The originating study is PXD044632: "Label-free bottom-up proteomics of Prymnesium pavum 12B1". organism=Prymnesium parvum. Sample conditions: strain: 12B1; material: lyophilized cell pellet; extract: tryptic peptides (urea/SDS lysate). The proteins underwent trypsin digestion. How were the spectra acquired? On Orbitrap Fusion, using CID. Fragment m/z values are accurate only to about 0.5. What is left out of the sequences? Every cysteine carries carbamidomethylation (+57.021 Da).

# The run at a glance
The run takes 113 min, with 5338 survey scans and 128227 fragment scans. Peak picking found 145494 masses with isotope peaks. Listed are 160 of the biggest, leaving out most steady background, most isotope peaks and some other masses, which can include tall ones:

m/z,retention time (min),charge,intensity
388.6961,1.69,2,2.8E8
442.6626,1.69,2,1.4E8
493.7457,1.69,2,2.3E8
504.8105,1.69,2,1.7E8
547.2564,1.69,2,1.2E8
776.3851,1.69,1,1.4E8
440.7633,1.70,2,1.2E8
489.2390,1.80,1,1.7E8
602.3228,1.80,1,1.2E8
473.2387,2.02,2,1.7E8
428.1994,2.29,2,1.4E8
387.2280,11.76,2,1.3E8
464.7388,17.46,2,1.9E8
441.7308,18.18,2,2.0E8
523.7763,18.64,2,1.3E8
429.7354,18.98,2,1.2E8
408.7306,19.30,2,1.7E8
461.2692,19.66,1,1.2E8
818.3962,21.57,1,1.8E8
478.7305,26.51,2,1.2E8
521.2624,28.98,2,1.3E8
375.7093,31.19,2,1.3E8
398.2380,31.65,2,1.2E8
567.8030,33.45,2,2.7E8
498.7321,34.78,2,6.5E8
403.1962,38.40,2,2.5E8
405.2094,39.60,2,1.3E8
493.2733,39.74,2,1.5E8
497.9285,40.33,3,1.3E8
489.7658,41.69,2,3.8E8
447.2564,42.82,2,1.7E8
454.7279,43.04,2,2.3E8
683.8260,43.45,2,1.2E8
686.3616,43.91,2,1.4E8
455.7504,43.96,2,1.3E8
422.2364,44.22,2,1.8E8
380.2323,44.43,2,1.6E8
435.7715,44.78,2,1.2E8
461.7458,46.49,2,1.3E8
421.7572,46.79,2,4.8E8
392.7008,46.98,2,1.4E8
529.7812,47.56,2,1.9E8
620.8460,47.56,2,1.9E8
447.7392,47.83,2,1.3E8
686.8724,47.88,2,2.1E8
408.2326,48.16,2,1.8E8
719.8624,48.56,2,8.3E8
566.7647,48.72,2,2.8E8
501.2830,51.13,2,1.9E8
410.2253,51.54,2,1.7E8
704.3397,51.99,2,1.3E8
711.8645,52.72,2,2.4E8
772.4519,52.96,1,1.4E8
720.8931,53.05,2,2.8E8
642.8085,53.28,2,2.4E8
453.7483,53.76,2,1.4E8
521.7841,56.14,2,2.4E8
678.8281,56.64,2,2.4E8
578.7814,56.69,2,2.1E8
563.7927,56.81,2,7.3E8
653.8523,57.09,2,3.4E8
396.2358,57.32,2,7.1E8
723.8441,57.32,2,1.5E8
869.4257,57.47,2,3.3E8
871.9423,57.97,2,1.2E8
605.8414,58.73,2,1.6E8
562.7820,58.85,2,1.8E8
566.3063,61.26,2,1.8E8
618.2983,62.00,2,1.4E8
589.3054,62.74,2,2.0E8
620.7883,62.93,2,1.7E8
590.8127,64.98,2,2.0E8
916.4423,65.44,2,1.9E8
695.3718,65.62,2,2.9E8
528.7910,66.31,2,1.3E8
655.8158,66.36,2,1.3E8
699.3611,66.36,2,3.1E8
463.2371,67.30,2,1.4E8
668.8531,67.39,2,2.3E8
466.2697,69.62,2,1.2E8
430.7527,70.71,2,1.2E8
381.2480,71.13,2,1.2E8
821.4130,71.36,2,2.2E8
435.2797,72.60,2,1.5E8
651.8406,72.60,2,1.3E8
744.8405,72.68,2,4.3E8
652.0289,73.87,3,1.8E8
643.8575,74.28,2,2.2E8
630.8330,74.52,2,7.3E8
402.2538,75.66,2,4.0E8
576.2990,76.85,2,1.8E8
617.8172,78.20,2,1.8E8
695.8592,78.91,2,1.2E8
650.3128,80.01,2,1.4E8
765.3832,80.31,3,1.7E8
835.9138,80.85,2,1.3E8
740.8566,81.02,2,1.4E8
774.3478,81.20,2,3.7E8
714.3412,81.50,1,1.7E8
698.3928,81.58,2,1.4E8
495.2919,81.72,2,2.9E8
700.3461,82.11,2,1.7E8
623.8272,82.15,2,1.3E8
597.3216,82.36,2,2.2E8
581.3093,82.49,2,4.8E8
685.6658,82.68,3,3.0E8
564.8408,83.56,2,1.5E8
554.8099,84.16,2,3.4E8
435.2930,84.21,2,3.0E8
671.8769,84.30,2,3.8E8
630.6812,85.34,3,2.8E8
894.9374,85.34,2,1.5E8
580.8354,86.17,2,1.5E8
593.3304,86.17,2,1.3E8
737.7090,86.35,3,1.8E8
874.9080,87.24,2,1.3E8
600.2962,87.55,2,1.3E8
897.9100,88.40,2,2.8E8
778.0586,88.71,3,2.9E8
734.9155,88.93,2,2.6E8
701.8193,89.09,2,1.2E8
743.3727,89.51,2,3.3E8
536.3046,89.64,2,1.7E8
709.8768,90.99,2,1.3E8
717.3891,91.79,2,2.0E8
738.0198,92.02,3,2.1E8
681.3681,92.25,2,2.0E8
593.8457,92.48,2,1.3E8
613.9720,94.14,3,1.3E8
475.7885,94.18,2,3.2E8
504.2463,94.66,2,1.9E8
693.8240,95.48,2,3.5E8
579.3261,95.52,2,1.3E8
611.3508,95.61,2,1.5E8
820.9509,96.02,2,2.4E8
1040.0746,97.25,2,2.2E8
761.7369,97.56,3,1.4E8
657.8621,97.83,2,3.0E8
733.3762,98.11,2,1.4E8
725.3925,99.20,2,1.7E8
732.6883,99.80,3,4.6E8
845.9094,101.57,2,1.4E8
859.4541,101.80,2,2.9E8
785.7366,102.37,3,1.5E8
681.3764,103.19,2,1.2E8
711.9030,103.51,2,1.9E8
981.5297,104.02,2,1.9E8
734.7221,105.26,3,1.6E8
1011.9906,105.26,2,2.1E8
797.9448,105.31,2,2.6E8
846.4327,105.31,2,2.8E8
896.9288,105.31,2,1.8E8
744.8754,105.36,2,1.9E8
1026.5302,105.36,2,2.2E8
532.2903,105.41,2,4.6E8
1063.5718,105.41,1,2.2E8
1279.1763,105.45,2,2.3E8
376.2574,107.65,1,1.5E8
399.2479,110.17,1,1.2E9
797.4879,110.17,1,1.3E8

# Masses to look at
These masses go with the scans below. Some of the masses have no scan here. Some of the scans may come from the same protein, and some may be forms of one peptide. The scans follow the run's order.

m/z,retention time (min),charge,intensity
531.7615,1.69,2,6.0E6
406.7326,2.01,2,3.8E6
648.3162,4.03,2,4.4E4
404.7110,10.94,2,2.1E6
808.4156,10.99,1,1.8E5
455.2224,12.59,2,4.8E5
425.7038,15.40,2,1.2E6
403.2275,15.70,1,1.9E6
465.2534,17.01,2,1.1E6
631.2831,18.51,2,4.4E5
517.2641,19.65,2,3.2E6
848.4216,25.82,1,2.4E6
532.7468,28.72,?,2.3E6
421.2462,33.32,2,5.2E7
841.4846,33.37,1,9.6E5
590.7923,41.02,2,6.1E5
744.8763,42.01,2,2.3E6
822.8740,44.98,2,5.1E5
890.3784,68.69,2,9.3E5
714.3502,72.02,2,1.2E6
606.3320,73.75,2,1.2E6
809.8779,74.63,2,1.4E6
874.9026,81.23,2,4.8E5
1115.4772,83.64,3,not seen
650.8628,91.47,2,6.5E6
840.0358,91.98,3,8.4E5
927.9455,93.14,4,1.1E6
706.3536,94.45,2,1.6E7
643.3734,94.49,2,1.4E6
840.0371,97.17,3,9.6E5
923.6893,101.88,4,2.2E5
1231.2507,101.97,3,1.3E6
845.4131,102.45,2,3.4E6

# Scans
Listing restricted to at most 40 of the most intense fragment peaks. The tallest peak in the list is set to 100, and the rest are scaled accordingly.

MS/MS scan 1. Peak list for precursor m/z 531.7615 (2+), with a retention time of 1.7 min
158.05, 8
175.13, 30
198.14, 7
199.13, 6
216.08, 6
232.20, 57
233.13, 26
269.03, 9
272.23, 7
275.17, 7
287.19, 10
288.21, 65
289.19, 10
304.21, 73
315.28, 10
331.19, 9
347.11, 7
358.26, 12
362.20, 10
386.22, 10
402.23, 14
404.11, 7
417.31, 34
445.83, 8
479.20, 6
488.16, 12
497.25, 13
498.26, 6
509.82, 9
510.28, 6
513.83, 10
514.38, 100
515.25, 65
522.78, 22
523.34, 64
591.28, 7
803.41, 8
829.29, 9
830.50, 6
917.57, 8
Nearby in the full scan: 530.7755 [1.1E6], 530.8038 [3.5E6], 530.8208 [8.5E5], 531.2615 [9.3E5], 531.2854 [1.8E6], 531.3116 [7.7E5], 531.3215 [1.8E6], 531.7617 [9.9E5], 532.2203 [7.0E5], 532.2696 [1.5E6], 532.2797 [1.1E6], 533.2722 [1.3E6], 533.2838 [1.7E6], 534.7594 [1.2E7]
Candidate: unassigned

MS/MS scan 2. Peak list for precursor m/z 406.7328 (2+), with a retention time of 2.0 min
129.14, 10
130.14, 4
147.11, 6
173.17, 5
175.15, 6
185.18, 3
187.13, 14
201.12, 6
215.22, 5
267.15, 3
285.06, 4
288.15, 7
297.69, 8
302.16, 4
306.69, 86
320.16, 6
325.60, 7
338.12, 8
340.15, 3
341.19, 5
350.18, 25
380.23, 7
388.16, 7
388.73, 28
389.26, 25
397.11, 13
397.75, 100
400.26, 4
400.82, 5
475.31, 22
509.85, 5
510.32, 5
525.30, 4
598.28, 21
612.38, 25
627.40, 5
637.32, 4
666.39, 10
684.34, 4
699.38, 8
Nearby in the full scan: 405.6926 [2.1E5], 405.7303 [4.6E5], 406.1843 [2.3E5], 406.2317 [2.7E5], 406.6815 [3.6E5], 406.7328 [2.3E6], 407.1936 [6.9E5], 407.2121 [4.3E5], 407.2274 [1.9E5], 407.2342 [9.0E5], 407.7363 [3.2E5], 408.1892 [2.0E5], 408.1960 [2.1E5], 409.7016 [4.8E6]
Candidate: LSHSQLK - 0.99
Protein: Altered inheritance of mitochondria protein 24, mitochondrial (AB1Y20_002566, A0AB34J9F1)
Labelled peaks: y1-H2O = 129.14, y1 = 147.11, a2 = 173.17, b2 = 201.12, y5²⁺ = 306.69, b3-H2O = 320.16, b3 = 338.12, y6²⁺ = 350.18, y3 = 388.16, precursor-H2O²⁺ = 397.75, y4 = 475.31, a5 = 525.30, y5 = 612.38, b6 = 666.39, y6 = 699.38

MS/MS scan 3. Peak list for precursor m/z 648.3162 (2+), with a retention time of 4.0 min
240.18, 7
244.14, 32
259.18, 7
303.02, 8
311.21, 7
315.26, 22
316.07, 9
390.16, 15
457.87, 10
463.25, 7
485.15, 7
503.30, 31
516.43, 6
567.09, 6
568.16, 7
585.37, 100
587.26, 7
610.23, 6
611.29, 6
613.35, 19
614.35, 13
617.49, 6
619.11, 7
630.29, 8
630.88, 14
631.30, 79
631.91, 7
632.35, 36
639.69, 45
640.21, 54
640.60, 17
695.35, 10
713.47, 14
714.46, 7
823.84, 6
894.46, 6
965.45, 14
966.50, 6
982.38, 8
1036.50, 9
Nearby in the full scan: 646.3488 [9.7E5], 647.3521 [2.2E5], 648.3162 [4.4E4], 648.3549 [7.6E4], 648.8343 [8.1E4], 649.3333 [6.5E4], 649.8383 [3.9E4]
Candidate: unassigned

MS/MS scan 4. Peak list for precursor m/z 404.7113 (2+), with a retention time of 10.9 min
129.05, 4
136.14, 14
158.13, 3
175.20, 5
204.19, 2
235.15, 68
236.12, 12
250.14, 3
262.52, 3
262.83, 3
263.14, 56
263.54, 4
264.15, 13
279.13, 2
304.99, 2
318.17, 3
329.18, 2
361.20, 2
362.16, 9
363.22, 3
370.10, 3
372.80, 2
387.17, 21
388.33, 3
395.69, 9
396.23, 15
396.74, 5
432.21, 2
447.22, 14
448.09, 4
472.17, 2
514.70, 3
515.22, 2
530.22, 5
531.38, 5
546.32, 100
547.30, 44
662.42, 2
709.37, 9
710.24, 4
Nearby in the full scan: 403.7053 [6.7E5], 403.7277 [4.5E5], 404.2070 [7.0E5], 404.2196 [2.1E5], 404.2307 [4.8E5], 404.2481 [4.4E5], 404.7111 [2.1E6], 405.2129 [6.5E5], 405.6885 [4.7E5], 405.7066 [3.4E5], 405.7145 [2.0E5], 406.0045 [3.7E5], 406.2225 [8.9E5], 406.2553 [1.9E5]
Candidate: VYVENGK - 0.99
Protein: Uncharacterized protein (AB1Y20_003823, A0AB34J6A3)
Labelled peaks: y1-H2O = 129.05, imm(Y) = 136.14, y2 = 204.19, a2 = 235.15, b2 = 263.14, y3 = 318.17, b3 = 362.16, b3 13C = 363.22, precursor-H2O²⁺ = 395.69, y4 = 447.22, y4 13C = 448.09, y5 = 546.32, y5 13C = 547.30, b6 = 662.42, y6 = 709.37, y6 13C = 710.24

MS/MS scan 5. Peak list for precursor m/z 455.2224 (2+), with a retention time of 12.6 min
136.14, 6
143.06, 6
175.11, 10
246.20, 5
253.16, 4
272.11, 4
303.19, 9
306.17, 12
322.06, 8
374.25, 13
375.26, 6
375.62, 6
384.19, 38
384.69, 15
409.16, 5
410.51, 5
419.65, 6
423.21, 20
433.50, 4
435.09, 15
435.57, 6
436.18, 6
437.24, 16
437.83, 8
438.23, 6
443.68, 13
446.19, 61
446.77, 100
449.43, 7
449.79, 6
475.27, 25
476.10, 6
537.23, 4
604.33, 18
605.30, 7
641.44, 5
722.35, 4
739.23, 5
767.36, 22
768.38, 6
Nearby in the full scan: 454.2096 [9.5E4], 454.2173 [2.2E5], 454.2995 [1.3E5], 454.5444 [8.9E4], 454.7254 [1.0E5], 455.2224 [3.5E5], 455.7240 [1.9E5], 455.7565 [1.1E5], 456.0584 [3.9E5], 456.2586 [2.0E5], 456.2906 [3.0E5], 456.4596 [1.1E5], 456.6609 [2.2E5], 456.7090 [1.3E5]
Candidate: AAYETAQR - 0.99
Protein: Uncharacterized protein (AB1Y20_011252, A0AB34IMC6)
Labelled peaks: imm(Y) = 136.14, b2 = 143.06, y1 = 175.11, y2 = 303.19, b3 = 306.17, y3 = 374.25, y6²⁺ = 384.19, b4 = 435.09, precursor-H2O²⁺ = 446.19, y4 = 475.27, y4 13C = 476.10, y5 = 604.33, y5 13C = 605.30, y6 = 767.36, y6 13C = 768.38

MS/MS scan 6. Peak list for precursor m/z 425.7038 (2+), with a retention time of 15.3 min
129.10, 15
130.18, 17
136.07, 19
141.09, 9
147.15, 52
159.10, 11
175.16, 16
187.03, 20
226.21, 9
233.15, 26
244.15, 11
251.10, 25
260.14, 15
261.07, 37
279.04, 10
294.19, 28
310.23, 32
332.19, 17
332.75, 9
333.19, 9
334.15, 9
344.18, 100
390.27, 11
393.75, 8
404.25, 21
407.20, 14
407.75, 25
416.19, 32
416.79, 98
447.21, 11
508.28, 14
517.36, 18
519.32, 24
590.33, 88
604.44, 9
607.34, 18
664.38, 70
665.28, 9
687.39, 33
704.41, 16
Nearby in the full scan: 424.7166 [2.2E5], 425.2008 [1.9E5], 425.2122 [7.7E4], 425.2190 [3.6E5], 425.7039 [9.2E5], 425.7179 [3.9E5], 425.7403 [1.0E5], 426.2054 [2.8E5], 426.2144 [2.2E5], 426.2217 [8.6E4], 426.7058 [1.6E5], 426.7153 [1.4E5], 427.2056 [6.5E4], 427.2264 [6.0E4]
Candidate: YPADTAGR - 0.95
Protein: Myb-like domain-containing protein (AB1Y20_002753, A0AB34JCA4)
Labelled peaks: y1 = 175.16, a2 = 233.15, y5²⁺ = 260.14, b2 = 261.07, b3 = 332.19, y7²⁺ = 344.18, y4 = 404.25, precursor-H2O²⁺ = 416.79, b4 = 447.21, y5 = 519.32, y6 = 590.33, y7 = 687.39

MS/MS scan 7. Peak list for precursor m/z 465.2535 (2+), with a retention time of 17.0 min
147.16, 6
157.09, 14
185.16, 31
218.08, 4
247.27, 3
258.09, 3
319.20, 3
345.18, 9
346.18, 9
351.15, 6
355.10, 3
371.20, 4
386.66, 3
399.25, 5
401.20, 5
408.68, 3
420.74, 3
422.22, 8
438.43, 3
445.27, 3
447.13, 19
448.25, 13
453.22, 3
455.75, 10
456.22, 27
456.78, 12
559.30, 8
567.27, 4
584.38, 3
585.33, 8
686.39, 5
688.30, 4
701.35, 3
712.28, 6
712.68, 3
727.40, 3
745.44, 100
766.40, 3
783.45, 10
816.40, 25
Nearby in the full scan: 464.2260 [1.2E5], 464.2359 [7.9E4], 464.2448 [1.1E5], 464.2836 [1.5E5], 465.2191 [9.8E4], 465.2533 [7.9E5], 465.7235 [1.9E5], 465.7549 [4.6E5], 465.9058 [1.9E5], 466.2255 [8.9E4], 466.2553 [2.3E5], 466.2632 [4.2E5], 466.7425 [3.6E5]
Candidate: IAGENVAQK - 0.99
Protein: Sodium/calcium exchanger membrane region domain-containing protein (AB1Y20_018380, A0AB34JN83)
Labelled peaks: y1 = 147.16, a2 = 157.09, b2 = 185.16, y2-NH3 = 258.09, y6²⁺ = 345.18, y3 = 346.18, b4 = 371.20, y8²⁺ = 408.68, y4 = 445.27, precursor-H2O²⁺ = 456.22, y5 = 559.30, b6-NH3 = 567.27, b6 = 584.38, y6 = 688.30, y7-H2O = 727.40, y7 = 745.44, b8-NH3 = 766.40, b8 = 783.45, y8 = 816.40

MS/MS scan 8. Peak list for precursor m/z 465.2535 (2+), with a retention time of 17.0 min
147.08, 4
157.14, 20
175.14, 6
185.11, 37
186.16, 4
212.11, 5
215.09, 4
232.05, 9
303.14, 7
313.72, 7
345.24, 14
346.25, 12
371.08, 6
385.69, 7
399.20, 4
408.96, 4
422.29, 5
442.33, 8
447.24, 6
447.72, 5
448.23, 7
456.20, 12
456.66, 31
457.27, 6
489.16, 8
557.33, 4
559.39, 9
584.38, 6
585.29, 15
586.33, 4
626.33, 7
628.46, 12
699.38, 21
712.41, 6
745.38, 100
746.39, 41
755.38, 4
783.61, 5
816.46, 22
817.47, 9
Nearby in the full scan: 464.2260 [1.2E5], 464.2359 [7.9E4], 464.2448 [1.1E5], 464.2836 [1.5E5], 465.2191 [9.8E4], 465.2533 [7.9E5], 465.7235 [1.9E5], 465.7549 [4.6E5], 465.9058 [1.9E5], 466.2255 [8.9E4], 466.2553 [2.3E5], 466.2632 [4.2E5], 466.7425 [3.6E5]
The same precursor as scan 7 and at about the same time. The peaks in common include that scan's b2, b4, b6, y1, y3, y5, y7 and y8.
Candidate: IAGENVAQK - 0.98
Protein: Sodium/calcium exchanger membrane region domain-containing protein (AB1Y20_018380, A0AB34JN83)
Labelled peaks: y1 = 147.08, a2 = 157.14, b2 = 185.11, y3 = 346.25, b4 = 371.08, precursor-H2O²⁺ = 456.66, y5 = 559.39, b6 = 584.38, y7 = 745.38, y7 13C = 746.39, y8 = 816.46, y8 13C = 817.47

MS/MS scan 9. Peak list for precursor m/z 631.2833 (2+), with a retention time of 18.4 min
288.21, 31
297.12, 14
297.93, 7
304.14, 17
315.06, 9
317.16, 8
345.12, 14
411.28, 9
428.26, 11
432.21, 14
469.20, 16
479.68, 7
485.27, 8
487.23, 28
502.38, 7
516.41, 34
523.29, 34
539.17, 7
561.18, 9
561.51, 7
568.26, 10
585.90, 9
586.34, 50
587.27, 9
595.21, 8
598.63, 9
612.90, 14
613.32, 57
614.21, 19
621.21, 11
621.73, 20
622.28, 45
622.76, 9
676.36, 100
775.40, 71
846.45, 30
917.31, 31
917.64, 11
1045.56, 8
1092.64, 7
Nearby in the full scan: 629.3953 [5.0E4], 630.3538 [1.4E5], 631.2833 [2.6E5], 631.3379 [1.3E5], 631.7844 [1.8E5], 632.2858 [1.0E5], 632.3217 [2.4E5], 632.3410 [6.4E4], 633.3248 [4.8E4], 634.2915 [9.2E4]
Candidate: SEQAAVDEQER - 0.99
Protein: Uncharacterized protein (AB1Y20_011252, A0AB34IMC6)
Labelled peaks: y2 = 304.14, a3 = 317.16, b3 = 345.12, y3 = 432.21, b5-H2O = 469.20, b5 = 487.23, y9²⁺ = 523.29, y4 = 561.18, b6-H2O = 568.26, b6 = 586.34, b6 13C = 587.27, precursor-H2O²⁺ = 622.28, y5 = 676.36, y6 = 775.40, y7 = 846.45, y8 = 917.31, y9 = 1045.56

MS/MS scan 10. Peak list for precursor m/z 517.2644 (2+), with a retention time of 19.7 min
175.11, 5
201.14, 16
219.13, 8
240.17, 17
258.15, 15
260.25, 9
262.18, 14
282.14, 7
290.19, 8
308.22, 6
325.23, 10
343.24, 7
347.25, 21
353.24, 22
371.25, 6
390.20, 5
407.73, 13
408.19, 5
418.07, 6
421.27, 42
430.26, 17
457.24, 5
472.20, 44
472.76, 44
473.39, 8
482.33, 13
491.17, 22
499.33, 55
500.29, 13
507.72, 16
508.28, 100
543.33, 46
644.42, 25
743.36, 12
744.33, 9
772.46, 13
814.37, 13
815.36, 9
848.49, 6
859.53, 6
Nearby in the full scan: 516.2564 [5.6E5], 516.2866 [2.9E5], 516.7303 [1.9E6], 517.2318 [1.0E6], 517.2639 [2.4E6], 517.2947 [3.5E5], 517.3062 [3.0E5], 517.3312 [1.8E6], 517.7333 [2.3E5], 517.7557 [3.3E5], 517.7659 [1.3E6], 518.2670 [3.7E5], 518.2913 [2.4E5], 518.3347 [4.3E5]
Candidate: SSSQTPAISR - 0.99
Protein: Uncharacterized protein (AB1Y20_003823, A0AB34J6A3)
Labelled peaks: y2 or b3 = 262.18, b4 = 390.20, y8-H2O²⁺ = 421.27, y8²⁺ = 430.26, b5 = 491.17, precursor-H2O²⁺ = 508.28, y5 = 543.33, y6 = 644.42, y7 or b8 = 772.46

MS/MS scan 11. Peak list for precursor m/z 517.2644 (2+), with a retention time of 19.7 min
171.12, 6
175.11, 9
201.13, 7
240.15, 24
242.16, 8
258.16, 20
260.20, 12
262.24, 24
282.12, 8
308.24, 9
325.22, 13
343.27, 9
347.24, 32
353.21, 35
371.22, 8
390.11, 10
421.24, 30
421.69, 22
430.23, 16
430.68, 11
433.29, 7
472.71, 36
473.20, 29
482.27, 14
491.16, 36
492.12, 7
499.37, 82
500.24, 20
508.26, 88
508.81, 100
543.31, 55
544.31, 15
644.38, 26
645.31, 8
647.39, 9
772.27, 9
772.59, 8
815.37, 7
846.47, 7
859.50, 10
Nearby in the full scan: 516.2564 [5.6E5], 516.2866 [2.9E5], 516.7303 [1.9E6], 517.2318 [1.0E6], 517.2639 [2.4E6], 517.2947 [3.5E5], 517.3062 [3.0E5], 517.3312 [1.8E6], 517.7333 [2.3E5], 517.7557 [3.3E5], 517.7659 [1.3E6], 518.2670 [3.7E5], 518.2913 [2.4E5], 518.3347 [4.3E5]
The same precursor as scan 10 and at about the same time. The peaks in common include that scan's b4, b5, y5, y6 and y8²⁺.
Candidate: SSSQTPAISR - 0.99
Protein: Uncharacterized protein (AB1Y20_003823, A0AB34J6A3)
Labelled peaks: b2 or y1 = 175.11, y2 or b3 = 262.24, b4 = 390.11, y8²⁺ = 430.23, b5-H2O = 473.20, b5 = 491.16, b5 13C = 492.12, precursor-H2O²⁺ = 508.26, y5 = 543.31, y5 13C = 544.31, y6 = 644.38, y6 13C = 645.31, b8 or y7 = 772.27, y8 or b9 = 859.50

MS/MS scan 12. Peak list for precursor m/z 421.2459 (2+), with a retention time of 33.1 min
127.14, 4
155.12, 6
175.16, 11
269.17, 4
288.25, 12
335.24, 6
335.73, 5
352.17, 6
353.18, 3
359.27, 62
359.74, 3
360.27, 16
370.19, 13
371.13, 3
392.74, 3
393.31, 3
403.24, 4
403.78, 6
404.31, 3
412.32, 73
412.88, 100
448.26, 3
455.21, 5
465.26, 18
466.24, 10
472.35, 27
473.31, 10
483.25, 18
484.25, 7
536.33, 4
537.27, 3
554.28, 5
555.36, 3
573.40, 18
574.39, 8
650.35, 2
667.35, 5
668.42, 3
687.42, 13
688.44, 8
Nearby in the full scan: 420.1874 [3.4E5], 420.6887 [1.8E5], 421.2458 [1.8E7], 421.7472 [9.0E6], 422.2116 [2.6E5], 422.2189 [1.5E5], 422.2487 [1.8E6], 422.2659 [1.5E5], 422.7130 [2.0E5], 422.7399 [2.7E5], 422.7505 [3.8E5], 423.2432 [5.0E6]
Candidate: GPNTIAIR - 0.99
Protein: Uncharacterized protein (AB1Y20_003823, A0AB34J6A3)
Labelled peaks: a2 = 127.14, b2 = 155.12, y1 = 175.16, b3 = 269.17, y2 = 288.25, b4-H2O = 352.17, y3 = 359.27, b4 = 370.19, b4 13C = 371.13, y7²⁺ = 392.74, precursor-H2O²⁺ = 412.32, b5-H2O = 465.26, y4 = 472.35, y4 13C = 473.31, b5 = 483.25, b5 13C = 484.25, b6-H2O = 536.33, b6 = 554.28, y5 = 573.40, y5 13C = 574.39, b7-NH3 = 650.35, b7 = 667.35, y6 = 687.42, y6 13C = 688.44

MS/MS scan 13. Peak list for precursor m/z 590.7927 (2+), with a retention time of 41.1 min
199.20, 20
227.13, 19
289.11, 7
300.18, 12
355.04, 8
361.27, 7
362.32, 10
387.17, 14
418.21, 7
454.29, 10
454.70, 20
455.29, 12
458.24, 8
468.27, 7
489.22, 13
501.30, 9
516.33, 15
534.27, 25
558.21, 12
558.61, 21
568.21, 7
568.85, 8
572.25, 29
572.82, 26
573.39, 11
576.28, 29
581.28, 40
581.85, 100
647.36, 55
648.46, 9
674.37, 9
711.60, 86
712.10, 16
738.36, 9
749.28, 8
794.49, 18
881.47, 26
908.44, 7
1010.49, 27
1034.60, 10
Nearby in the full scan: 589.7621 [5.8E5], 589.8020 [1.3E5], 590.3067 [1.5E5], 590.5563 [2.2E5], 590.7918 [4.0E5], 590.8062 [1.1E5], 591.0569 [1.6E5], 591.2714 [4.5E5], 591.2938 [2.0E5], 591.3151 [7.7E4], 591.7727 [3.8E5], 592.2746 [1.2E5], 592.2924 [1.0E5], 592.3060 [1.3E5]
Candidate: VAESFASAEAAK - 0.99
Protein: Ubiquitin-like domain-containing protein (AB1Y20_000175, A0AB34K5M6)
Labelled peaks: y3 = 289.11, b3 = 300.18, b4 = 387.17, y4 = 418.21, y5 = 489.22, b5-H2O = 516.33, b5 = 534.27, y6-H2O = 558.21, y6 = 576.28, precursor-H2O²⁺ = 581.85, y7 = 647.36, y7 13C = 648.46, b7-H2O = 674.37, y8 = 794.49, y9 = 881.47, y10 = 1010.49, b11 = 1034.60

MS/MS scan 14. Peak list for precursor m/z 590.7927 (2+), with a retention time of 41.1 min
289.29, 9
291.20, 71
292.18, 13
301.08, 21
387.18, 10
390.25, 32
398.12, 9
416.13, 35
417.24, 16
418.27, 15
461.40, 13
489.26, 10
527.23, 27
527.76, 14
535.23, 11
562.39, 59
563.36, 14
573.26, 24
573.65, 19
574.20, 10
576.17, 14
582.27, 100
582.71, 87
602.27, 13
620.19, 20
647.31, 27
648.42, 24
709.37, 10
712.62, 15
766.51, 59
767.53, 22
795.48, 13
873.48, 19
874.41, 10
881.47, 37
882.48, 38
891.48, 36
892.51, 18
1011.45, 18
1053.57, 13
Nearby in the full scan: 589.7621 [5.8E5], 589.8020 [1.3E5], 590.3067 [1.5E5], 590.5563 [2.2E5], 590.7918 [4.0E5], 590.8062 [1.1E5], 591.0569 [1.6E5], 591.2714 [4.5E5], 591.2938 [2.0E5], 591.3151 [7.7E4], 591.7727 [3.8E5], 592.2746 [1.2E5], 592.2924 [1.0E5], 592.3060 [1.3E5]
Same precursor as scan 13 and at about the same time. Shared peaks include scan 13's b4, y3, y5, y6, y7 and y9.
Candidate: VAESFASAEAAK - 0.99
Protein: Ubiquitin-like domain-containing protein (AB1Y20_000175, A0AB34K5M6)
Labelled peaks: y3 = 289.29, b4 = 387.18, y5 = 489.26, y6 = 576.17, precursor-NH3²⁺ = 582.71, y7 = 647.31, y9 = 881.47

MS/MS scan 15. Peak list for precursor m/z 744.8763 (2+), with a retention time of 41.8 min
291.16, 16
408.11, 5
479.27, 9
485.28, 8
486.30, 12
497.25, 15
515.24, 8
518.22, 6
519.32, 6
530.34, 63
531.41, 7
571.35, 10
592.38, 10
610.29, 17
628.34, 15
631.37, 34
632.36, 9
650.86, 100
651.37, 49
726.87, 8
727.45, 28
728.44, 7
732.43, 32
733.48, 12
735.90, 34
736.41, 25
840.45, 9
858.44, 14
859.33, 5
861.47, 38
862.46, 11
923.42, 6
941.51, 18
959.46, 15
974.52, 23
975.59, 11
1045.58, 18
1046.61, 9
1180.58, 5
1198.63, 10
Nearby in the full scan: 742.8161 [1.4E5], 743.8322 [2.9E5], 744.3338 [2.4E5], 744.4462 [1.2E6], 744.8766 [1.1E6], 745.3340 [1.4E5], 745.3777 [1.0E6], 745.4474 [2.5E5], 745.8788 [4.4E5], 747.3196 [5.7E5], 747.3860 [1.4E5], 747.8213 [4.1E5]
Candidate: STPSAALETTPAASGK - 0.99
Protein: Myb-like domain-containing protein (AB1Y20_002753, A0AB34JCA4)
Labelled peaks: y3 = 291.16, b6-H2O = 497.25, b6 = 515.24, y6 = 530.34, y6 13C = 531.41, b7-H2O = 610.29, b7 = 628.34, y7 = 631.37, y7 13C = 632.36, y14²⁺ = 650.86, y8 = 732.43, y8 13C = 733.48, precursor-H2O²⁺ = 735.90, b9-H2O = 840.45, b9 = 858.44, b9 13C = 859.33, y9 = 861.47, y9 13C = 862.46, b10-H2O = 941.51, b10 = 959.46, y10 = 974.52, y10 13C = 975.59, y11 = 1045.58, y11 13C = 1046.61, b13-H2O = 1180.58, b13 = 1198.63

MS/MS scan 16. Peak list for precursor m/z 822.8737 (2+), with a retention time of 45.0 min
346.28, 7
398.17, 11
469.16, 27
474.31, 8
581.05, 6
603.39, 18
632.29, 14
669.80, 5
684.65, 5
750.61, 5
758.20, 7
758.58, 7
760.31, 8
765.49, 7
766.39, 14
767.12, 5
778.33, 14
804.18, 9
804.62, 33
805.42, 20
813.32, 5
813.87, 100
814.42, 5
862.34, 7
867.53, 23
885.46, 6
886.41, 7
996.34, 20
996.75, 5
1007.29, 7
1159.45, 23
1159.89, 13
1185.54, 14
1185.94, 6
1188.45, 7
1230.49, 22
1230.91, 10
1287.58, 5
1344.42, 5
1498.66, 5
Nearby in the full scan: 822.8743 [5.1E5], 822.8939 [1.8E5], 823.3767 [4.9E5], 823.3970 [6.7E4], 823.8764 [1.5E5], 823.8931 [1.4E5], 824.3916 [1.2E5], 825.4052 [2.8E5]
Candidate: QASQAYETYEQQAK - 0.99
Protein: Uncharacterized protein (AB1Y20_011252, A0AB34IMC6)
Labelled peaks: y3 = 346.28, b4-NH3 = 398.17, b5-NH3 = 469.16, y4 = 474.31, y5 = 603.39, b6-NH3 = 632.29, b7-H2O = 760.31, y6 = 766.39, b7 = 778.33, precursor-H2O²⁺ = 813.87, b8-NH3 = 862.34, y7 = 867.53, y8 = 996.34, y9 = 1159.45, y10 = 1230.49

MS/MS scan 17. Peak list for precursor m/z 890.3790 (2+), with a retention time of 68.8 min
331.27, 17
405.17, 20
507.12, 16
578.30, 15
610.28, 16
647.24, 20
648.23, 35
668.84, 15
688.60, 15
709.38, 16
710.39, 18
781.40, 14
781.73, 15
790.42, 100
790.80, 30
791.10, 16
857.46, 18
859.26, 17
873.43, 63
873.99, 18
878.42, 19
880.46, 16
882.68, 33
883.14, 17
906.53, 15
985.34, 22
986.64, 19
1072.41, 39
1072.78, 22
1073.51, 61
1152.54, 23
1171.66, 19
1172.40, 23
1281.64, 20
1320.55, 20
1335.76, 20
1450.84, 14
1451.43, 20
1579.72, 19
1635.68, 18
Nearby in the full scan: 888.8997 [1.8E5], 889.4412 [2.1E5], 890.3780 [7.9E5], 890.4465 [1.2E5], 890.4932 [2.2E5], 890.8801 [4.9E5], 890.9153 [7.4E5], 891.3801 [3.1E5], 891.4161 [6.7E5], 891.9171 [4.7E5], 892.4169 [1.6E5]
Candidate: unidentified

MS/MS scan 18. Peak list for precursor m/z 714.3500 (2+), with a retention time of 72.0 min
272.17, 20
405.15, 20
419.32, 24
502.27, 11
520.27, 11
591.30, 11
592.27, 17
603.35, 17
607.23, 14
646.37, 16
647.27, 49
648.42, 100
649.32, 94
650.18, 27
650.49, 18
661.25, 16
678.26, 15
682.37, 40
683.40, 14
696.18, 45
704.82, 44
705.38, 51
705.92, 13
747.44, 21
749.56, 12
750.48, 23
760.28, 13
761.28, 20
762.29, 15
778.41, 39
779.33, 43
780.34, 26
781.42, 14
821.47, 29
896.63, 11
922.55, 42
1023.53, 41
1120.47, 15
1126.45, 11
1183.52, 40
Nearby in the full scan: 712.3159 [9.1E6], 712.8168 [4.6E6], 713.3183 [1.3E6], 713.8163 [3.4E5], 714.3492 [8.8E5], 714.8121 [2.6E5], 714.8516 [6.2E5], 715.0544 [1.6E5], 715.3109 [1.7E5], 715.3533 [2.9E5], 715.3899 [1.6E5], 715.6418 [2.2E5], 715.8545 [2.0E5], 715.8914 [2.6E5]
Candidate: PFCTTAM[Oxidation]TTLLR - 0.99
Protein: Altered inheritance of mitochondria protein 24, mitochondrial (AB1Y20_002566, A0AB34J9F1)
Labelled peaks: b3 = 405.15, y4 = 502.27, y10²⁺ = 592.27, y5 = 603.35, b5 = 607.23, b6 = 678.26, precursor-H2O²⁺ = 705.38, y6 = 750.48, y7 = 821.47, y8 = 922.55, y9 = 1023.53, y10 = 1183.52

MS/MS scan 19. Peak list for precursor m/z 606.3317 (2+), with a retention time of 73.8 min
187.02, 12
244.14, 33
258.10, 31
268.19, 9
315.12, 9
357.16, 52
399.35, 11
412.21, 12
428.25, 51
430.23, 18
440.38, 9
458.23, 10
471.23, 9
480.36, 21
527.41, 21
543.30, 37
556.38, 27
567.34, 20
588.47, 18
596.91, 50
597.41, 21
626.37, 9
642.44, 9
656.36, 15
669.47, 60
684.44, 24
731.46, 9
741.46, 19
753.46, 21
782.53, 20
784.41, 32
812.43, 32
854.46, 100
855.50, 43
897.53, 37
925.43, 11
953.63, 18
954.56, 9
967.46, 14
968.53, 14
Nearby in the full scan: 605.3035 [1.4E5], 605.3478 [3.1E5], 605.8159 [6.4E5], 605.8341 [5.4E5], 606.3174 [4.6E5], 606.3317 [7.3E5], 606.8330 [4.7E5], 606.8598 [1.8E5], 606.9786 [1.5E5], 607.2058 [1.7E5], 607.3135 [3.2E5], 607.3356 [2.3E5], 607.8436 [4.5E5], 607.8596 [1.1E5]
Candidate: ATLLQDPDLPK picked at isotope +1 - 0.90
Protein: CYRIA/CYRIB Rac1 binding domain-containing protein (AB1Y20_013454, A0AB34IF62)
Labelled peaks: y2 = 244.14, a3 = 258.10, b3-H2O = 268.19, y3 = 357.16, b4 = 399.35, b5 = 527.41, precursor-H2O²⁺ = 596.91, b6 = 642.44, y6 = 684.44, y7 = 812.43, b8 = 854.46, b8 13C = 855.50, y8 = 925.43, b9 = 967.46

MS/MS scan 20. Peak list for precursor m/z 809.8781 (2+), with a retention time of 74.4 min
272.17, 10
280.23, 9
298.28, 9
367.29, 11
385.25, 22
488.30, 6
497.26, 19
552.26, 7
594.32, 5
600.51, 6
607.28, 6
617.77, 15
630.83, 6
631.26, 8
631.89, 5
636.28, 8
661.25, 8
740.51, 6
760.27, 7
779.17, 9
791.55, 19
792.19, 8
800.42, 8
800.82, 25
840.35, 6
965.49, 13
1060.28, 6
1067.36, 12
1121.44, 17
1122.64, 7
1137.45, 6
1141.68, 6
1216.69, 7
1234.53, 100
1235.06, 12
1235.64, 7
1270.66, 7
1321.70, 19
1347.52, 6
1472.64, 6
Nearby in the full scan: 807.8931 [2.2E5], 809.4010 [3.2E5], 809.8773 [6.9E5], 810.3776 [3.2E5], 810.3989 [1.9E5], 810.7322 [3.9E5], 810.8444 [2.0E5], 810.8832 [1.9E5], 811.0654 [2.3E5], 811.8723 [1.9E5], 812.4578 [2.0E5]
Candidate: SPLSPATWTAEEDSK - 0.99
Protein: Myb-like domain-containing protein (AB1Y20_002753, A0AB34JCA4)
Labelled peaks: b3-H2O = 280.23, b3 = 298.28, b4-H2O = 367.29, b4 = 385.25, y5 = 607.28, y11²⁺ = 617.77, b7-H2O = 636.28, y7 = 779.17, precursor-H2O²⁺ = 800.82, b8 = 840.35, y8 = 965.49, y10 = 1137.45, b11 = 1141.68, y11-H2O = 1216.69, y11 = 1234.53, b12 = 1270.66, y12 = 1321.70, b14 = 1472.64

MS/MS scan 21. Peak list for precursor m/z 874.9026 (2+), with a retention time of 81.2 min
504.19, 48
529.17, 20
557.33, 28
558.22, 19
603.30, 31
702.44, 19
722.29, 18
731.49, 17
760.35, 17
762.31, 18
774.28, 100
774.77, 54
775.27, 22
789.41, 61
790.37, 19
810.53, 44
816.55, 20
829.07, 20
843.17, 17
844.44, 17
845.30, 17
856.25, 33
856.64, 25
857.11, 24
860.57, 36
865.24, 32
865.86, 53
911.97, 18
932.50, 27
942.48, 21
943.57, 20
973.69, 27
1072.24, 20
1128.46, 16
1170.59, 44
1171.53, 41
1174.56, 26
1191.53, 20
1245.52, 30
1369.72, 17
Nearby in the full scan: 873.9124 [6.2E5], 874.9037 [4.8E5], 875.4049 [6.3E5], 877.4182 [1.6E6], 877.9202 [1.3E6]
Candidate: TQECEQLASVVEEAR - 0.99
Protein: Uncharacterized protein (AB1Y20_011252, A0AB34IMC6)
Labelled peaks: y4 = 504.19, y5 = 603.30, y6 = 702.44, y13²⁺ = 760.35, y7 = 789.41, y7 13C = 790.37, y8 = 860.57, precursor-H2O²⁺ = 865.86, b8-H2O = 942.48, b10-H2O = 1128.46, b11 = 1245.52

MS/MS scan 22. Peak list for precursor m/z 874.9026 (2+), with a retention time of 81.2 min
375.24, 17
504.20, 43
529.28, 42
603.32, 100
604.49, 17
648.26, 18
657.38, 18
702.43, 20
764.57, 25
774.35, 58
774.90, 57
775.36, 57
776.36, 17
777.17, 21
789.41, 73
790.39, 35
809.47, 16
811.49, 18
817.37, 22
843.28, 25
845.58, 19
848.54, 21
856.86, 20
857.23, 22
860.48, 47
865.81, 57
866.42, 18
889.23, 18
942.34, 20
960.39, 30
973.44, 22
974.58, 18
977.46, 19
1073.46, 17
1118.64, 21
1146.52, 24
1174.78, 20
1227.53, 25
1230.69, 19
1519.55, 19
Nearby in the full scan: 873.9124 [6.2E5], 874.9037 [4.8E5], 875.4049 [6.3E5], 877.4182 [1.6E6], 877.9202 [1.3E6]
Same precursor as scan 21 and at about the same time. The peaks in common include that scan's y4, y5, y6, y7 and y8.
Candidate: TQECEQLASVVEEAR - 0.99
Protein: Uncharacterized protein (AB1Y20_011252, A0AB34IMC6)
Labelled peaks: y3 = 375.24, y4 = 504.20, y5 = 603.32, y5 13C = 604.49, b5 = 648.26, y6 = 702.43, y7 = 789.41, y7 13C = 790.39, y8 = 860.48, precursor-H2O²⁺ = 865.81, b7 = 889.23, b8-H2O = 942.34, b8 = 960.39, y9 = 973.44, b10 = 1146.52, b11-H2O = 1227.53, y11 = 1230.69

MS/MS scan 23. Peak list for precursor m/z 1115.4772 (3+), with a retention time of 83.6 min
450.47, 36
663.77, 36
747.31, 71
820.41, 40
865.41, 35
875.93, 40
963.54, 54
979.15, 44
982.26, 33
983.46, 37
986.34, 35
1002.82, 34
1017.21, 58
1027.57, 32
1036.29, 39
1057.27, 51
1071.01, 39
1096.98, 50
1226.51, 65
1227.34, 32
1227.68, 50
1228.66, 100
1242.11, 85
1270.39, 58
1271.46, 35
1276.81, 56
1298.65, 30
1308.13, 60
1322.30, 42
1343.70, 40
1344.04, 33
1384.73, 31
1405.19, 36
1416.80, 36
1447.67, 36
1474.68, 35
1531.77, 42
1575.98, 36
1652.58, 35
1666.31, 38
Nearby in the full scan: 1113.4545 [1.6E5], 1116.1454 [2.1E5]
Candidate: LGLDMQANEEEDDDEPQTHNVSEQEAMLR picked at isotope +1 - 0.90
Protein: Uncharacterized protein (AB1Y20_011252, A0AB34IMC6)
Labelled peaks: y6 = 747.31, y14²⁺ = 820.41, y8 = 963.54, y18²⁺ = 1057.27, b23²⁺ or y22-H2O²⁺ = 1298.65, y22²⁺ = 1308.13, y23²⁺ = 1343.70

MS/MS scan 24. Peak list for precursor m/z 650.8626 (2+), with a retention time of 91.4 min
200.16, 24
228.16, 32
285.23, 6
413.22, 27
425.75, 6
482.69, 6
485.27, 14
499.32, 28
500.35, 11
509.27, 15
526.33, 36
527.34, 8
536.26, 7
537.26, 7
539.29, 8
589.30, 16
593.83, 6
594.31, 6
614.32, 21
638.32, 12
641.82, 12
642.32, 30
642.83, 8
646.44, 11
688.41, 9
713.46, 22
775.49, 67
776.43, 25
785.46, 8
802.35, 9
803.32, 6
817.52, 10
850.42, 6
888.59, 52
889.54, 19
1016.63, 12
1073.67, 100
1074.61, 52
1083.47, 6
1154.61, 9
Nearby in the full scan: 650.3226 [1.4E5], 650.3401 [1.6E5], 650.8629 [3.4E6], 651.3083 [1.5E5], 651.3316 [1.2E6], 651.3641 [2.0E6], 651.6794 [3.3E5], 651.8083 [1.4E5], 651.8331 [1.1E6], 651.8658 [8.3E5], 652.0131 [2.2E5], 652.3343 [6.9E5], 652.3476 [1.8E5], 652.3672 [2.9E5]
Candidate: NIGQIEFPLAAK - 0.99
Protein: Uncharacterized protein (AB1Y20_003823, A0AB34J6A3)
Labelled peaks: a2 or y2-H2O = 200.16, b2 = 228.16, b3 = 285.23, b4 = 413.22, y5 = 499.32, y5 13C = 500.35, b5-NH3 = 509.27, b5 = 526.33, b5 13C = 527.34, y11²⁺ = 593.83, b6-NH3 = 638.32, precursor-H2O²⁺ = 642.32, y6 = 646.44, y7 = 775.49, y7 13C = 776.43, b7-NH3 = 785.46, b7 = 802.35, b7 13C = 803.32, y8 = 888.59, y8 13C = 889.54, y9 = 1016.63, y10 = 1073.67, y10 13C = 1074.61, b10 = 1083.47, b11 = 1154.61

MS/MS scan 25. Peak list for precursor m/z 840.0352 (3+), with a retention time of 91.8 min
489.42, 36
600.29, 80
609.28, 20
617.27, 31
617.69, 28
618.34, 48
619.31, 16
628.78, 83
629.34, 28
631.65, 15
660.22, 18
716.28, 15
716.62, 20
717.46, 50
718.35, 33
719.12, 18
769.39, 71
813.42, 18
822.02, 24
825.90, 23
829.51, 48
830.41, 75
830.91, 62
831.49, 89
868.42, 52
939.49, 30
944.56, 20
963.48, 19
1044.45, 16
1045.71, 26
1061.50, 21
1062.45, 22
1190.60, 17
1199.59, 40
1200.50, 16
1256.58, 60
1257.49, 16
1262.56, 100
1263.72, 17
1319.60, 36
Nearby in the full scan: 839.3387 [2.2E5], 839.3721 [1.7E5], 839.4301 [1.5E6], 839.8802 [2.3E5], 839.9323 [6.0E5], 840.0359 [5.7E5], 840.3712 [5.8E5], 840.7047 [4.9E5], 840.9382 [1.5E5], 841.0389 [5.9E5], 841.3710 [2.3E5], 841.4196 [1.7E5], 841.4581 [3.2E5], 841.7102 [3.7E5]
Candidate: MLEGHYVM[Oxidation]DGIGPYAVCAEDFK - 0.90
Protein: Altered inheritance of mitochondria protein 24, mitochondrial (AB1Y20_002566, A0AB34J9F1)
Labelled peaks: b8²⁺ = 489.42, y10²⁺ = 600.29, y5 = 609.28, y11²⁺ = 628.78, b11²⁺ = 631.65, b12²⁺ = 660.22, y6 = 769.39, b7-NH3 = 813.42, b15²⁺ = 825.90, b7 = 830.41, y7 = 868.42, y8 = 939.49, y18²⁺ = 1044.45, y10 = 1199.59, y10 13C = 1200.50, y11 = 1256.58, y11 13C = 1257.49, b11 = 1262.56, b11 13C = 1263.72, b12 = 1319.60

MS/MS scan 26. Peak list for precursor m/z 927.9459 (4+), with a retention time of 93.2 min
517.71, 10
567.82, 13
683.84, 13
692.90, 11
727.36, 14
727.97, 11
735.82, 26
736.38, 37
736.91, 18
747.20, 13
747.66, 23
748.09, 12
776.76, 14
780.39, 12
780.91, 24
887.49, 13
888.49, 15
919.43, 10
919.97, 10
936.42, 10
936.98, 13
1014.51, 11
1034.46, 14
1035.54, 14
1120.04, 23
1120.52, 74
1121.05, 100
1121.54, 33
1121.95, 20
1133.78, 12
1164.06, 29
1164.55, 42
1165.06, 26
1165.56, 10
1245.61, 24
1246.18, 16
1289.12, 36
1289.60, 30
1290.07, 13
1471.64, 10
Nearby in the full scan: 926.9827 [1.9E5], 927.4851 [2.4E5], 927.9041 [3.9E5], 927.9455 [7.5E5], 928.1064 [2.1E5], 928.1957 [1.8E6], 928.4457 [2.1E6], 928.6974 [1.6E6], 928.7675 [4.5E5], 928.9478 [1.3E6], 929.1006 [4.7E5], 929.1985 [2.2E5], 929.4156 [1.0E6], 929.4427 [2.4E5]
Candidate: QRPVYDGAFVSYSPDGVTDVPLEVHGTYTDGAPAK - 0.60
Protein: Altered inheritance of mitochondria protein 24, mitochondrial (AB1Y20_002566, A0AB34J9F1), if the peptide is right
Labelled peaks: b9²⁺ = 517.71, b13²⁺ = 735.82, y22³⁺ = 747.20, b8 = 887.49, b17²⁺ = 919.97, y18²⁺ = 936.42, b9 = 1034.46, y22²⁺ = 1120.52, y23²⁺ = 1164.06, b33³⁺ = 1164.55

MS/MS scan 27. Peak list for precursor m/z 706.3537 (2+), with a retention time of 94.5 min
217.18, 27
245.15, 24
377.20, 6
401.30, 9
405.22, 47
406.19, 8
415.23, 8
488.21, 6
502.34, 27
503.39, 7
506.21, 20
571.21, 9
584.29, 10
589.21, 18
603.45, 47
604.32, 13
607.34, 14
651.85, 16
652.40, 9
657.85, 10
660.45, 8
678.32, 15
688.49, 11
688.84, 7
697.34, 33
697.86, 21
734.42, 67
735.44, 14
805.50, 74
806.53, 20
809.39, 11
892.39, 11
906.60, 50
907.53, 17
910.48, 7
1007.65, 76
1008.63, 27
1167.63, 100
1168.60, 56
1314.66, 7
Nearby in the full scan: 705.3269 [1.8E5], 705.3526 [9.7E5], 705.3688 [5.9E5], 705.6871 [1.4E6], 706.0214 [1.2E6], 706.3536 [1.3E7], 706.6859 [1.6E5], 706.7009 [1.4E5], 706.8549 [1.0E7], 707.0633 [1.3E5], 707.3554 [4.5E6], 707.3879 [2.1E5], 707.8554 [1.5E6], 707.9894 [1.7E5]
Relative to scan 18, the neutral mass is about 15.99 Da lighter. Recurring here: scan 18's b3, b5, b6, y4 and y5. Moved by the same mass: that scan's y6 to 734.42, y7 to 805.50, y8 to 906.60, y9 to 1007.65, y10 to 1167.63.
Candidate: PFCTTAMTTLLR - 0.99
Protein: Altered inheritance of mitochondria protein 24, mitochondrial (AB1Y20_002566, A0AB34J9F1)
Labelled peaks: a2 = 217.18, b2 = 245.15, a3 = 377.20, y3 = 401.30, b3 = 405.22, b3 13C = 406.19, b4-H2O = 488.21, y4 = 502.34, y4 13C = 503.39, b4 = 506.21, y10²⁺ = 584.29, b5-H2O = 589.21, y5 = 603.45, y5 13C = 604.32, b5 = 607.34, y11²⁺ = 657.85, b6-H2O = 660.45, b6 = 678.32, precursor-H2O²⁺ = 697.34, y6 = 734.42, y6 13C = 735.44, y7 = 805.50, y7 13C = 806.53, b7 = 809.39, b8-H2O = 892.39, y8 = 906.60, y8 13C = 907.53, b8 = 910.48, y9 = 1007.65, y9 13C = 1008.63, y10 = 1167.63, y10 13C = 1168.60, y11 = 1314.66

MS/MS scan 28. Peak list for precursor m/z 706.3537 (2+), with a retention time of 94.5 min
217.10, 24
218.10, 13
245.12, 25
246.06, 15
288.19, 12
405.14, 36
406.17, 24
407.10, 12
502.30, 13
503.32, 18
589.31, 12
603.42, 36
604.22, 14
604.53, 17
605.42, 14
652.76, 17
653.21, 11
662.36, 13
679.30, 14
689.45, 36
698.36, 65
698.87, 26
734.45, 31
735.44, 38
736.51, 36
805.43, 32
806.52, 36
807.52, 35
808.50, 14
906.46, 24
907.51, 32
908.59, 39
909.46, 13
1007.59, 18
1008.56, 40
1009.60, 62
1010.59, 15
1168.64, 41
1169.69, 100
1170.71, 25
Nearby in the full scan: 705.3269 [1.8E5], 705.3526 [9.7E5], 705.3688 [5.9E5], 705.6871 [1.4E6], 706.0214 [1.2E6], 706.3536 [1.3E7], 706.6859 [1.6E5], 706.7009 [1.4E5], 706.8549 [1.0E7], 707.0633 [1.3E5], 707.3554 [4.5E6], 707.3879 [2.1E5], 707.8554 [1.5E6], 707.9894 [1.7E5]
Same precursor as scan 27 and at about the same time. Recurring here: that scan's b2, b3, y4, y5, y6, y7, y8 and y9.
Candidate: PFCTTAMTTLLR - 0.99
Protein: Altered inheritance of mitochondria protein 24, mitochondrial (AB1Y20_002566, A0AB34J9F1)
Labelled peaks: a2 = 217.10, b2 = 245.12, y2 = 288.19, b3 = 405.14, y4 = 502.30, b5-H2O = 589.31, y5 = 603.42, y6 = 734.45, y7 = 805.43, y8 = 906.46, y9 = 1007.59

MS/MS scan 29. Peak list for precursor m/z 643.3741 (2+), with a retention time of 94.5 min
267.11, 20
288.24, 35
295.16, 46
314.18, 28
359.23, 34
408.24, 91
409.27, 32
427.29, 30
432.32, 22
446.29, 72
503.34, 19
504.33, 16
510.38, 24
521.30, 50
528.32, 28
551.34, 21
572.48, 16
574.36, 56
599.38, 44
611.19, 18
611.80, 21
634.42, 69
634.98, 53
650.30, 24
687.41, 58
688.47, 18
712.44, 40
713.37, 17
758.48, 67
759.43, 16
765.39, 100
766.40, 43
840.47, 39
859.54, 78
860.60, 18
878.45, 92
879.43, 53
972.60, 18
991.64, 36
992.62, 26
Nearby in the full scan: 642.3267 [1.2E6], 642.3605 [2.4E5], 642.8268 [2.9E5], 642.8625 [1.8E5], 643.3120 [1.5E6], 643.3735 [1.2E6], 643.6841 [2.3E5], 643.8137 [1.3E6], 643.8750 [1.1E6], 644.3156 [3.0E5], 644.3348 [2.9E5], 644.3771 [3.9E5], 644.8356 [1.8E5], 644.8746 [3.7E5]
Candidate: LAELTALQSALR - 0.99
Protein: Uncharacterized protein (AB1Y20_011252, A0AB34IMC6)
Labelled peaks: y2 = 288.24, b3 = 314.18, y3 = 359.23, b4 = 427.29, y4 = 446.29, b5-H2O = 510.38, b5 = 528.32, y10²⁺ = 551.34, y5 = 574.36, b6 = 599.38, precursor-H2O²⁺ = 634.42, y6 = 687.41, y6 13C = 688.47, b7 = 712.44, b7 13C = 713.37, y7 = 758.48, y7 13C = 759.43, b8 = 840.47, y8 = 859.54, y8 13C = 860.60, y9 = 972.60

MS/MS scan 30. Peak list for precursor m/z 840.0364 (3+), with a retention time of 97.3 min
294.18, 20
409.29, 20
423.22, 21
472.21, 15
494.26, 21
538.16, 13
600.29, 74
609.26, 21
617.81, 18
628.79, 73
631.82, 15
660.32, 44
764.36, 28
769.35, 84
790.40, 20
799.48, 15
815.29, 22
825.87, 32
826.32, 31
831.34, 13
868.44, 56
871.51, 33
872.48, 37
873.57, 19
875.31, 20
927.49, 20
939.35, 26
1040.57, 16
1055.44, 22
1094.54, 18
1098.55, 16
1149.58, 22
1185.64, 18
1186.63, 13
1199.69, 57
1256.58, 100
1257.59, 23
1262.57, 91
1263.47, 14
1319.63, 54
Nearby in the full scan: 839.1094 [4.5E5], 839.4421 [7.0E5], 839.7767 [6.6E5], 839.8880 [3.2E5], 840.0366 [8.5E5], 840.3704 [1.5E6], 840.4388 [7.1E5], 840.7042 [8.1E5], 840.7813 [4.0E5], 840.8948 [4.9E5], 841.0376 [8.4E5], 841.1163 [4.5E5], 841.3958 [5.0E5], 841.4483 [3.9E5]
The same precursor as scan 25, but 5 min later. Recurring here: scan 25's y5, y6, y7, y8, y10, y10²⁺, y11 and y11²⁺.
Candidate: MLEGHYVM[Oxidation]DGIGPYAVCAEDFK - 0.70 / M[Oxidation]LEGHYVMDGIGPYAVCAEDFK - 0.25
Too few site-determining ions to place the modification firmly.
Protein: Altered inheritance of mitochondria protein 24, mitochondrial (AB1Y20_002566, A0AB34J9F1)
Labelled peaks (first sequence): y2 = 294.18, y3 = 409.29, y4 = 538.16, y10²⁺ = 600.29, y5 = 609.26, y11²⁺ = 628.79, b11²⁺ = 631.82, b12²⁺ = 660.32, y6 = 769.35, b14²⁺ = 790.40, b15²⁺ = 825.87, y7 = 868.44, b16²⁺ = 875.31, y8 = 939.35, b19²⁺ = 1055.44, b10 = 1149.58, y10 = 1199.69, y11 = 1256.58, y11 13C = 1257.59, b11 = 1262.57, b11 13C = 1263.47, b12 = 1319.63

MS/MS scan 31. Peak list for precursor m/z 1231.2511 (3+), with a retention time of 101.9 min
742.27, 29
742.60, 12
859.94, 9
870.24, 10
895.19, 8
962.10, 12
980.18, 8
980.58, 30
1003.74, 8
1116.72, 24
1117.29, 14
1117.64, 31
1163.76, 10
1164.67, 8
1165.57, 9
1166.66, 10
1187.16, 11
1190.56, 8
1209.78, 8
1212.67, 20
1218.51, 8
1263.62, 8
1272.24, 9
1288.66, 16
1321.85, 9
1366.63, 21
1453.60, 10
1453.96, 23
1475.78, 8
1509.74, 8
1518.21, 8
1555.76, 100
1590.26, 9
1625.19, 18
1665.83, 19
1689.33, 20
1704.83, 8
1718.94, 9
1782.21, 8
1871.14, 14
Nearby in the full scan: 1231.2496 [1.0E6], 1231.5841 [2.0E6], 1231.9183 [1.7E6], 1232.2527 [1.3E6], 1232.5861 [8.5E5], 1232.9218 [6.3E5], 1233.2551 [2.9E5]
Candidate: [Gln->pyro-Glu]-QRPVYDGAFVSYSPDGVTDVPLEVHGTYTDGAPAK - 0.90
Protein: Altered inheritance of mitochondria protein 24, mitochondrial (AB1Y20_002566, A0AB34J9F1)
Labelled peaks: b6 = 742.27, b8 = 870.24, b18²⁺ = 962.10, y10 = 980.58, b10 = 1116.72, y11 = 1117.64, y23²⁺ = 1163.76, b12 = 1366.63, b13 = 1453.96, y29²⁺ = 1475.78, y15 = 1555.76, b30²⁺ = 1625.19, b15 = 1665.83, b32²⁺ = 1689.33, b16-H2O = 1704.83, y18 = 1871.14

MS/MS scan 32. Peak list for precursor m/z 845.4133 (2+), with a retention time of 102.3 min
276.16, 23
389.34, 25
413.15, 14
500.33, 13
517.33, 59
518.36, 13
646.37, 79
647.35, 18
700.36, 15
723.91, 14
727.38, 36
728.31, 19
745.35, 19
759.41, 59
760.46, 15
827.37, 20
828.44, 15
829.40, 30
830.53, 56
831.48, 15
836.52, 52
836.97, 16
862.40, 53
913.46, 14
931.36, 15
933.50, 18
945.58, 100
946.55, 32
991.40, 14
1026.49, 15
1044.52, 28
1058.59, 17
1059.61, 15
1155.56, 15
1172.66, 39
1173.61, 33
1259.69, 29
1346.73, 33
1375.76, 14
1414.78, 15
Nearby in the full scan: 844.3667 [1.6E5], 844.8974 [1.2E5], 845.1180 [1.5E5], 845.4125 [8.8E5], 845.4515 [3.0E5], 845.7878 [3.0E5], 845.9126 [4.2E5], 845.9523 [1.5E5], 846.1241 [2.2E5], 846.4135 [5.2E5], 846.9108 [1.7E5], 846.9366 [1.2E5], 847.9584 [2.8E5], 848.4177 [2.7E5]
Candidate: EDVSSNLDALEQLTR - 0.99
Protein: CobW/HypB/UreG nucleotide-binding domain-containing protein (AB1Y20_015570, A0AB34JYS3)
Labelled peaks: y2 = 276.16, y3 = 389.34, b4-H2O = 413.15, y4-NH3 or b5-H2O = 500.33, y4 = 517.33, y5 = 646.37, y5 13C = 647.35, b7-H2O = 727.38, b7 = 745.35, y6 = 759.41, y6 13C = 760.46, y7 = 830.53, y7 13C = 831.48, precursor-H2O²⁺ = 836.52, b9-H2O = 913.46, b9 = 931.36, y8 = 945.58, y8 13C = 946.55, b10-H2O = 1026.49, b10 = 1044.52, y9 = 1058.59, b11-H2O = 1155.56, y10 = 1172.66, y11 = 1259.69, y12 = 1346.73, b13 = 1414.78

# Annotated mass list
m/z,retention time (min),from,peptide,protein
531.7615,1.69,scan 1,not assigned,-
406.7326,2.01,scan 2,LSHSQLK,"Altered inheritance of mitochondria protein 24, mitochondrial (A0AB34J9F1)"
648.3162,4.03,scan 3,not assigned,-
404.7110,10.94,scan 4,VYVENGK,Uncharacterized protein (A0AB34J6A3)
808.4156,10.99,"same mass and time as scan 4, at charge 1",VYVENGK,Uncharacterized protein (A0AB34J6A3)
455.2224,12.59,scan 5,AAYETAQR,Uncharacterized protein (A0AB34IMC6)
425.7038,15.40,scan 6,YPADTAGR,Myb-like domain-containing protein (A0AB34JCA4)
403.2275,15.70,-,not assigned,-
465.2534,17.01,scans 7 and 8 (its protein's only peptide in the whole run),IAGENVAQK,Sodium/calcium exchanger membrane region domain-containing protein (A0AB34JN83) (rests on one peptide)
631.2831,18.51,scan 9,SEQAAVDEQER,Uncharacterized protein (A0AB34IMC6)
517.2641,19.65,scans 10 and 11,SSSQTPAISR,Uncharacterized protein (A0AB34J6A3)
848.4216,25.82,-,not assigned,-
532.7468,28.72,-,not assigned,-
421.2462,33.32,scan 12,GPNTIAIR,Uncharacterized protein (A0AB34J6A3)
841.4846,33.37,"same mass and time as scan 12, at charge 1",GPNTIAIR,Uncharacterized protein (A0AB34J6A3)
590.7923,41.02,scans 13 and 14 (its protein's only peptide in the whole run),VAESFASAEAAK,Ubiquitin-like domain-containing protein (A0AB34K5M6) (rests on one peptide)
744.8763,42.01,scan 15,STPSAALETTPAASGK,Myb-like domain-containing protein (A0AB34JCA4)
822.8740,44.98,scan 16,QASQAYETYEQQAK,Uncharacterized protein (A0AB34IMC6)
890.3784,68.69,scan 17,not assigned,-
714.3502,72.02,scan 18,PFCTTAM[Oxidation]TTLLR,"Altered inheritance of mitochondria protein 24, mitochondrial (A0AB34J9F1)"
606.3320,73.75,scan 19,ATLLQDPDLPK picked at isotope +1,CYRIA/CYRIB Rac1 binding domain-containing protein (A0AB34IF62)
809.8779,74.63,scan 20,SPLSPATWTAEEDSK,Myb-like domain-containing protein (A0AB34JCA4)
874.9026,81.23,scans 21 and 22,TQECEQLASVVEEAR,Uncharacterized protein (A0AB34IMC6)
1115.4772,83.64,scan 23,LGLDMQANEEEDDDEPQTHNVSEQEAMLR picked at isotope +1,Uncharacterized protein (A0AB34IMC6)
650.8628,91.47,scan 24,NIGQIEFPLAAK,Uncharacterized protein (A0AB34J6A3)
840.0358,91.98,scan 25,MLEGHYVM[Oxidation]DGIGPYAVCAEDFK,"Altered inheritance of mitochondria protein 24, mitochondrial (A0AB34J9F1)"
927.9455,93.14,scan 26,QRPVYDGAFVSYSPDGVTDVPLEVHGTYTDGAPAK (uncertain),"Altered inheritance of mitochondria protein 24, mitochondrial (A0AB34J9F1), if the peptide is right"
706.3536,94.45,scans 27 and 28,PFCTTAMTTLLR,"Altered inheritance of mitochondria protein 24, mitochondrial (A0AB34J9F1)"
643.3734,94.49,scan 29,LAELTALQSALR,Uncharacterized protein (A0AB34IMC6)
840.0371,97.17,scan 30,MLEGHYVM[Oxidation]DGIGPYAVCAEDFK (site uncertain),"Altered inheritance of mitochondria protein 24, mitochondrial (A0AB34J9F1)"
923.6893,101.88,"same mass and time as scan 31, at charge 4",[Gln->pyro-Glu]-QRPVYDGAFVSYSPDGVTDVPLEVHGTYTDGAPAK,"Altered inheritance of mitochondria protein 24, mitochondrial (A0AB34J9F1)"
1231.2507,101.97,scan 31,[Gln->pyro-Glu]-QRPVYDGAFVSYSPDGVTDVPLEVHGTYTDGAPAK,"Altered inheritance of mitochondria protein 24, mitochondrial (A0AB34J9F1)"
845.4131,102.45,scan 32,EDVSSNLDALEQLTR,CobW/HypB/UreG nucleotide-binding domain-containing protein (A0AB34JYS3)

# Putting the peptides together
- Scans 2, 18, 25, 27, 28, 30 and 31: 4 peptides of Altered inheritance of mitochondria protein 24, mitochondrial (AB1Y20_002566, A0AB34J9F1). These scans cover residues 2-13, 20-26, 48-69 and 103-137 of its 197 residues. Scan 26 may belong here too.
- Scans 4, 10, 11, 12 and 24: 4 peptides of Uncharacterized protein (AB1Y20_003823, A0AB34J6A3). These scans cover residues 100-106, 119-138 and 271-280 of its 346 residues.
- Scans 5, 9, 16, 21, 22, 23 and 29: 6 peptides of Uncharacterized protein (AB1Y20_011252, A0AB34IMC6). These scans cover residues 291-301, 303-314, 365-379, 414-442, 454-461 and 507-520 of its 599 residues.
- Scans 6, 15 and 20: 3 peptides of Myb-like domain-containing protein (AB1Y20_002753, A0AB34JCA4). These scans cover residues 224-239, 251-265 and 273-280 of its 303 residues.